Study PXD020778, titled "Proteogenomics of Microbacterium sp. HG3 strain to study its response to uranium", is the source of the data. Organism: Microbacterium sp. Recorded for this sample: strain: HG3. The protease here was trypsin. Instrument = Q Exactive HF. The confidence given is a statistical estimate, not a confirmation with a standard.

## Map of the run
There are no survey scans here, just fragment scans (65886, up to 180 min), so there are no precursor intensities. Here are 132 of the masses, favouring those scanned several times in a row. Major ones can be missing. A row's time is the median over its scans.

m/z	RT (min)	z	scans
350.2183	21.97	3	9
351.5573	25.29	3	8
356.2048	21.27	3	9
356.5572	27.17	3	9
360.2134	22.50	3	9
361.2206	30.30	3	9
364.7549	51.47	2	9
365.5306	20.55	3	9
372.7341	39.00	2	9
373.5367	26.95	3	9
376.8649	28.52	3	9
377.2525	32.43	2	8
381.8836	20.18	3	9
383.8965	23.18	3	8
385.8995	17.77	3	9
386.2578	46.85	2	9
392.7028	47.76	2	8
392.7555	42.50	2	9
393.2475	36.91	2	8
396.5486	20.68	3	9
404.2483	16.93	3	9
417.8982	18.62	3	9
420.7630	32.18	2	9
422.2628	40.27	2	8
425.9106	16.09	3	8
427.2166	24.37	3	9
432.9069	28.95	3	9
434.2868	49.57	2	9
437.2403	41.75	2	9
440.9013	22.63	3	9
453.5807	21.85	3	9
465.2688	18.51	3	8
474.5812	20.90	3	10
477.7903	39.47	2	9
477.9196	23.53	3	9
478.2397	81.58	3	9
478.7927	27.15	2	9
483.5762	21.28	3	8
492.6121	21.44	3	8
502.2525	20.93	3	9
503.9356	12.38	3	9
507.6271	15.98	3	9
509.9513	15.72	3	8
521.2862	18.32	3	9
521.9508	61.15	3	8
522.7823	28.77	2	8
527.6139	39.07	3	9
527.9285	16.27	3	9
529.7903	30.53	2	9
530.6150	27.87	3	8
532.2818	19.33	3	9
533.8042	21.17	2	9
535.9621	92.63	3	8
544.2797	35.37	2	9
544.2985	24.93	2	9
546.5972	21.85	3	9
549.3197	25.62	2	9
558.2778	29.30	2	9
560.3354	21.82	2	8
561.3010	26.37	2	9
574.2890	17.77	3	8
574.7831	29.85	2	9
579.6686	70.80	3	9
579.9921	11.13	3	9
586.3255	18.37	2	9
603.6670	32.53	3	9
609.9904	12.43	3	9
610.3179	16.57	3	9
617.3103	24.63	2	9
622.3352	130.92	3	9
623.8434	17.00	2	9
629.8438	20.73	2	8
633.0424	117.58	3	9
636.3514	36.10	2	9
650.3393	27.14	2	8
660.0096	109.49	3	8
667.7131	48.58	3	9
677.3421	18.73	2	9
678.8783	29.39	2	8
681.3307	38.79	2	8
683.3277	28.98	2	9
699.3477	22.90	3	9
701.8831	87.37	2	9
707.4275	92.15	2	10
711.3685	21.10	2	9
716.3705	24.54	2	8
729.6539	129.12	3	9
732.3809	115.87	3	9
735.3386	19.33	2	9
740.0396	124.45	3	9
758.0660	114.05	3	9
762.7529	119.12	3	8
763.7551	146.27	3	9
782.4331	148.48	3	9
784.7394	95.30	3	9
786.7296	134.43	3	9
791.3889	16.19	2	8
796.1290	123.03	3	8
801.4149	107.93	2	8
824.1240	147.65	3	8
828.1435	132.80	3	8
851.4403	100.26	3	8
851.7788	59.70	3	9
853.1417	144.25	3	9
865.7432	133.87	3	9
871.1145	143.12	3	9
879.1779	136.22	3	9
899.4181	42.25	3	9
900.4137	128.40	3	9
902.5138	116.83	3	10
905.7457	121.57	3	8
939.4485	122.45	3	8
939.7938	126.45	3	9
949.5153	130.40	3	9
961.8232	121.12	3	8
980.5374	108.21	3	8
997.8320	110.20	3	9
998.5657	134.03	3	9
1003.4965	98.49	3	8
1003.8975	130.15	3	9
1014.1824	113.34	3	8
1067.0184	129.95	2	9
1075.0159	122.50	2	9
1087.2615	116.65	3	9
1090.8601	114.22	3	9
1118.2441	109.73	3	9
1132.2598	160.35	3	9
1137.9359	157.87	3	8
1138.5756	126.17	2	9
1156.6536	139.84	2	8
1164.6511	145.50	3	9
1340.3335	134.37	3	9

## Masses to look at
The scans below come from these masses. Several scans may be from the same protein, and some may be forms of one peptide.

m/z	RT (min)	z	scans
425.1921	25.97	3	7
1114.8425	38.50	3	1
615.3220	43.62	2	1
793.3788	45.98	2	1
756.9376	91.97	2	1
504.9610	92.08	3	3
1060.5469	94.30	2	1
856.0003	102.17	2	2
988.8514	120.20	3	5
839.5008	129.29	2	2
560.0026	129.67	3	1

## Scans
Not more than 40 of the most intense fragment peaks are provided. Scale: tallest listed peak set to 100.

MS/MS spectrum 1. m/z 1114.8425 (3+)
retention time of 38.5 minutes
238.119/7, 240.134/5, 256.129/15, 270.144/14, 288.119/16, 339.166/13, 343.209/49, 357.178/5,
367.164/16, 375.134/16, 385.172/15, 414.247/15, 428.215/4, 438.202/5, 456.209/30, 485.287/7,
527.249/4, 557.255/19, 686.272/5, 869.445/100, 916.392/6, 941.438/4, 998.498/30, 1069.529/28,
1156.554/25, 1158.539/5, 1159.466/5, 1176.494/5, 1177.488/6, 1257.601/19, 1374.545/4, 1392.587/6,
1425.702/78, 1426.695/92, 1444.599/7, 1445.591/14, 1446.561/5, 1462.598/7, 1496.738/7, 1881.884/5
Call: none found

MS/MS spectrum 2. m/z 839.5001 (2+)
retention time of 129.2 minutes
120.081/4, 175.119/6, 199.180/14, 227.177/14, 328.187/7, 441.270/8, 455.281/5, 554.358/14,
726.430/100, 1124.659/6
Call: LILDVLLGDPPLFPR [very likely]
From: Glucose-6-phosphate dehydrogenase (zwf, A0ACD4BAP3, Microbacterium maritypicum)
Assignments:
120.081/4 (Imm-F), 175.119/6 (y1), 199.180/14 (a2), 227.177/14 (b2), 328.187/7 (int(LDV)), 441.270/8 (int(ILDV)), 455.281/5 (b4), 554.358/14 (b5),
726.430/100 (y6), 1124.659/6 (y10)

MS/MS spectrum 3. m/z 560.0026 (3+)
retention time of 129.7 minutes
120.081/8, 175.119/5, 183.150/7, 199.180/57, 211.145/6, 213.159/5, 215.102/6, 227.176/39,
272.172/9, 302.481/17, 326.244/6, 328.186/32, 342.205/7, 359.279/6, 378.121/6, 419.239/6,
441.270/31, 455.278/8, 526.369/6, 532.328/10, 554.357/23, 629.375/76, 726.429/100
The same neutral mass as scan 2, in a different charge state and at about the same time. Recurring here: that scan's b2, b5, y1 and y6.
Call: LILDVLLGDPPLFPR [near certain]
From: Glucose-6-phosphate dehydrogenase (zwf, A0ACD4BAP3, Microbacterium maritypicum)
Assignments:
120.081/8 (Imm-F), 175.119/5 (y1), 183.150/7 (int(PL-CO)), 199.180/57 (a2), 211.145/6 (int(PL)), 213.159/5 (int(VL)), 215.102/6 (int(DV)), 227.176/39 (b2),
272.172/9 (y2), 302.481/17 (?), 326.244/6 (int(VLL)), 328.186/32 (int(LDV)), 342.205/7 (int(ILD)), 359.279/6 (?), 378.121/6 (?), 419.239/6 (y3),
441.270/31 (int(ILDV)), 455.278/8 (?), 526.369/6 (?), 532.328/10 (y4), 554.357/23 (b5), 629.375/76 (y5), 726.429/100 (y6)

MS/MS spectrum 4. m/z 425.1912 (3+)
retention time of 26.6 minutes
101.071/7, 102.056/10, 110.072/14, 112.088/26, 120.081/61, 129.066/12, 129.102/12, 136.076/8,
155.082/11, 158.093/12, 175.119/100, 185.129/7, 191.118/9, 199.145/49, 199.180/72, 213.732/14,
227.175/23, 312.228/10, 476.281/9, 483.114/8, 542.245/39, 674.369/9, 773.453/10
Call: none found

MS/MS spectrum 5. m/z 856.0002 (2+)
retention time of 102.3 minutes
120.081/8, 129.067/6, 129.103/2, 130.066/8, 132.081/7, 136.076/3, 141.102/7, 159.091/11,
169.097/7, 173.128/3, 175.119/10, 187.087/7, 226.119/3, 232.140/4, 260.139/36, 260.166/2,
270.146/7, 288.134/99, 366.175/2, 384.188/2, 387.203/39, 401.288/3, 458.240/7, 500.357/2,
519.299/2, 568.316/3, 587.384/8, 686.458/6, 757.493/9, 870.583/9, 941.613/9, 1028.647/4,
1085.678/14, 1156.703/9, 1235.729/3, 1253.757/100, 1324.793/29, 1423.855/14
Call: TWVAPAGSALAVSVLLR [near certain]
Assignments:
120.081/8 (?), 129.067/6 (int(AG)), 129.103/2 (?), 130.066/8 (?), 132.081/7 (?), 136.076/3 (?), 141.102/7 (int(AP-CO)), 159.091/11 (Imm-W),
169.097/7 (int(AP)), 173.128/3 (?), 175.119/10 (y1), 187.087/7 (?), 226.119/3 (int(PAG)), 232.140/4 (?), 260.139/36 (a2), 260.166/2 (?),
270.146/7 (?), 288.134/99 (b2), 366.175/2 (?), 384.188/2 (int(PAGSA)), 387.203/39 (b3), 401.288/3 (y3), 458.240/7 (b4), 500.357/2 (y4),
519.299/2 (?), 568.316/3 (?), 587.384/8 (y5), 686.458/6 (y6), 757.493/9 (y7), 870.583/9 (y8), 941.613/9 (y9), 1028.647/4 (y10),
1085.678/14 (y11), 1156.703/9 (y12), 1235.729/3 (?), 1253.757/100 (y13), 1324.793/29 (y14), 1423.855/14 (y15)

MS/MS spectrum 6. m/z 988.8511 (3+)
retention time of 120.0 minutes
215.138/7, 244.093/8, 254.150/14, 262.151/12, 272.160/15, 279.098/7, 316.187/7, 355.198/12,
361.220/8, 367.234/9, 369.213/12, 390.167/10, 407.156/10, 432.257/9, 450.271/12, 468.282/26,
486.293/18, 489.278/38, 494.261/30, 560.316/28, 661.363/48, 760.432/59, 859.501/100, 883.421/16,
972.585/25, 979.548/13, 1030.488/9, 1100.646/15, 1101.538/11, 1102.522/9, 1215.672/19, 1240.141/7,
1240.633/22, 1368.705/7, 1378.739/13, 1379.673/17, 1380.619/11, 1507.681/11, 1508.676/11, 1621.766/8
Call: VATITPPLGEPYEFAYDQIVVTAGAVSR [near certain]
Assignments:
215.138/7 (int(TI)), 244.093/8 (int(DQ)), 254.150/14 (b3-H2O), 262.151/12 (y2), 272.160/15 (b3), 279.098/7 (int(YD)), 316.187/7 (int(TIT)), 355.198/12 (?),
361.220/8 (y3), 367.234/9 (b4-H2O), 369.213/12 (?), 390.167/10 (int(EPY)), 407.156/10 (int(YDQ)), 432.257/9 (y4), 450.271/12 (?), 468.282/26 (b5-H2O),
486.293/18 (b5), 489.278/38 (y5), 494.261/30 (int(PPLGE)), 560.316/28 (y6), 661.363/48 (y7), 760.432/59 (y8), 859.501/100 (y9), 883.421/16 (?),
972.585/25 (y10), 979.548/13 (b10), 1030.488/9 (?), 1100.646/15 (y11), 1101.538/11 (?), 1102.522/9 (?), 1215.672/19 (y12), 1240.141/7 (y23²⁺),
1240.633/22 (?), 1368.705/7 (b13), 1378.739/13 (y13), 1379.673/17 (?), 1380.619/11 (?), 1507.681/11 (?), 1508.676/11 (?), 1621.766/8 (?)

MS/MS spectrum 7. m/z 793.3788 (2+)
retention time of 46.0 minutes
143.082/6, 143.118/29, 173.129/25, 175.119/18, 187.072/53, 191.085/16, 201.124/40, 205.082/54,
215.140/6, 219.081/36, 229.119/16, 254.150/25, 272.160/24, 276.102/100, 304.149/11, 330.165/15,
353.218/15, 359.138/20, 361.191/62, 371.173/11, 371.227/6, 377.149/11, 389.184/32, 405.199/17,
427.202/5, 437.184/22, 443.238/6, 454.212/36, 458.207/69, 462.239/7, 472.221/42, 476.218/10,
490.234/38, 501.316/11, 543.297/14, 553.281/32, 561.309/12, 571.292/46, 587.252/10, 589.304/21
Call: no reliable match

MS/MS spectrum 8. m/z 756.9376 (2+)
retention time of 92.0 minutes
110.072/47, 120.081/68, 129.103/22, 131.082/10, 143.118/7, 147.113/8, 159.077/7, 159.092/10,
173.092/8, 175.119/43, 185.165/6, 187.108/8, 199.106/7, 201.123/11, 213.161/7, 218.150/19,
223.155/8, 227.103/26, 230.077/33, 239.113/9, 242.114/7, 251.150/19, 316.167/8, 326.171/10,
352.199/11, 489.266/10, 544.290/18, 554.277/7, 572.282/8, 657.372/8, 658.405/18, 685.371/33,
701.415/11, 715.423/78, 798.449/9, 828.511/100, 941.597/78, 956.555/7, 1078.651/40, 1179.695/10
Call: VSFTHLIGWALIR [near certain]
Assignments:
110.072/47 (Imm-H), 120.081/68 (Imm-F), 129.103/22 (?), 131.082/10 (?), 143.118/7 (?), 147.113/8 (?), 159.077/7 (?), 159.092/10 (Imm-W),
173.092/8 (?), 175.119/43 (y1), 185.165/6 (?), 187.108/8 (b2), 199.106/7 (?), 201.123/11 (?), 213.161/7 (?), 218.150/19 (?),
223.155/8 (int(HL-CO)), 227.103/26 (?), 230.077/33 (?), 239.113/9 (int(TH)), 242.114/7 (?), 251.150/19 (int(HL)), 316.167/8 (b3-H2O), 326.171/10 (?),
352.199/11 (int(THL)), 489.266/10 (?), 544.290/18 (a5), 554.277/7 (b5-H2O), 572.282/8 (b5), 657.372/8 (a6), 658.405/18 (y5), 685.371/33 (b6),
701.415/11 (?), 715.423/78 (y6), 798.449/9 (b7), 828.511/100 (y7), 941.597/78 (y8), 956.555/7 (?), 1078.651/40 (y9), 1179.695/10 (y10)

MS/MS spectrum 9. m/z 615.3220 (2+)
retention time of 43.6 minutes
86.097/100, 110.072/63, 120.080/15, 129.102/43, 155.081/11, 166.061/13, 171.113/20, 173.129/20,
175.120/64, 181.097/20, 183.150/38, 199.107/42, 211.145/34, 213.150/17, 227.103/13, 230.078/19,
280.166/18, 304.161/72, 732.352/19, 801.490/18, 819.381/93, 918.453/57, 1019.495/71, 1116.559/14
Call: IPTVSAELDER [near certain]
From: M20/M25/M40 family metallo-hydrolase (NMQ05_03485, A0ACD4BBF7, Microbacterium maritypicum)
Assignments:
86.097/100 (Imm-L/I), 110.072/63 (?), 120.080/15 (?), 129.102/43 (?), 155.081/11 (?), 166.061/13 (?), 171.113/20 (int(PT-CO)), 173.129/20 (?),
175.120/64 (y1), 181.097/20 (int(PT-H2O)), 183.150/38 (a2), 199.107/42 (int(PT)), 211.145/34 (b2), 213.150/17 (?), 227.103/13 (?), 230.078/19 (?),
280.166/18 (?), 304.161/72 (y2), 732.352/19 (y6), 801.490/18 (?), 819.381/93 (y7), 918.453/57 (y8), 1019.495/71 (y9), 1116.559/14 (y10)

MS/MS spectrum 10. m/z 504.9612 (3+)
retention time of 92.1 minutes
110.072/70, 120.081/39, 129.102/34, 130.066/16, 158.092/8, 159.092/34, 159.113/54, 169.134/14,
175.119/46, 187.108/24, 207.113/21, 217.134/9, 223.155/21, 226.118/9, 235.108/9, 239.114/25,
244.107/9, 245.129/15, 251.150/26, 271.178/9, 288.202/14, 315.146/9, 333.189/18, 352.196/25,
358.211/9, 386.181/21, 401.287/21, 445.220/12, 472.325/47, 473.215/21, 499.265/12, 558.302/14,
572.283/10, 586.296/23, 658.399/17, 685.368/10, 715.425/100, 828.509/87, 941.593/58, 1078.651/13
The same neutral mass as scan 8, in a different charge state and at about the same time. The peaks in common include that scan's b5, b6, y1, y5, y6, y7, y8 and y9.
Call: VSFTHLIGWALIR [near certain]
Assignments:
110.072/70 (Imm-H), 120.081/39 (Imm-F), 129.102/34 (?), 130.066/16 (?), 158.092/8 (y1-NH3), 159.092/34 (Imm-W), 159.113/54 (a2), 169.134/14 (?),
175.119/46 (y1), 187.108/24 (b2), 207.113/21 (int(SF-CO)), 217.134/9 (?), 223.155/21 (int(HL-CO)), 226.118/9 (?), 235.108/9 (int(SF)), 239.114/25 (int(TH)),
244.107/9 (int(GW)), 245.129/15 (?), 251.150/26 (int(HL)), 271.178/9 (y2-NH3), 288.202/14 (y2), 315.146/9 (int(GWA)), 333.189/18 (?), 352.196/25 (int(THL)),
358.211/9 (?), 386.181/21 (int(FTH)), 401.287/21 (y3), 445.220/12 (?), 472.325/47 (y4), 473.215/21 (int(SFTH)), 499.265/12 (int(FTHL)), 558.302/14 (?),
572.283/10 (b5), 586.296/23 (?), 658.399/17 (y5), 685.368/10 (b6), 715.425/100 (y6), 828.509/87 (y7), 941.593/58 (y8), 1078.651/13 (y9)

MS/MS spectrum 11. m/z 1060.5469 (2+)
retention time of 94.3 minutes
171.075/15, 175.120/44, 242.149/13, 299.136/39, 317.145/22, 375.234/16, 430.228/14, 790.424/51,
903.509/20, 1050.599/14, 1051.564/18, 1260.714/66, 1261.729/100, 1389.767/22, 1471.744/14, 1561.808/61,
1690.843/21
Call: STQLEGDQ[+0.9840]PLFITQWTVR [very likely]
Assignments:
171.075/15 (b2-H2O), 175.120/44 (y1), 242.149/13 (int(QL)), 299.136/39 (b3-H2O), 317.145/22 (b3), 375.234/16 (y3), 430.228/14 (b4), 790.424/51 (y6),
903.509/20 (y7), 1050.599/14 (?), 1051.564/18 (?), 1260.714/66 (y10), 1261.729/100 (?), 1389.767/22 (y11), 1471.744/14 (?), 1561.808/61 (y13),
1690.843/21 (y14)

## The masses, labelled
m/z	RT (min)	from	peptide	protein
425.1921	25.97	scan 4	no label	-
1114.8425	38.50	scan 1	no label	-
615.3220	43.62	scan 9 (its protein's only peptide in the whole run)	IPTVSAELDER	M20/M25/M40 family metallo-hydrolase (A0ACD4BBF7) (rests on one peptide)
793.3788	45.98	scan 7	no label	-
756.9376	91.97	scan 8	VSFTHLIGWALIR	-
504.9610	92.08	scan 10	VSFTHLIGWALIR	-
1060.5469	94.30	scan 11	STQLEGDQ[+0.9840]PLFITQWTVR	-
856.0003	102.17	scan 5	TWVAPAGSALAVSVLLR	-
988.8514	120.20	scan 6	VATITPPLGEPYEFAYDQIVVTAGAVSR	-
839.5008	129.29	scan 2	LILDVLLGDPPLFPR	zwf
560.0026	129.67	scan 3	LILDVLLGDPPLFPR	zwf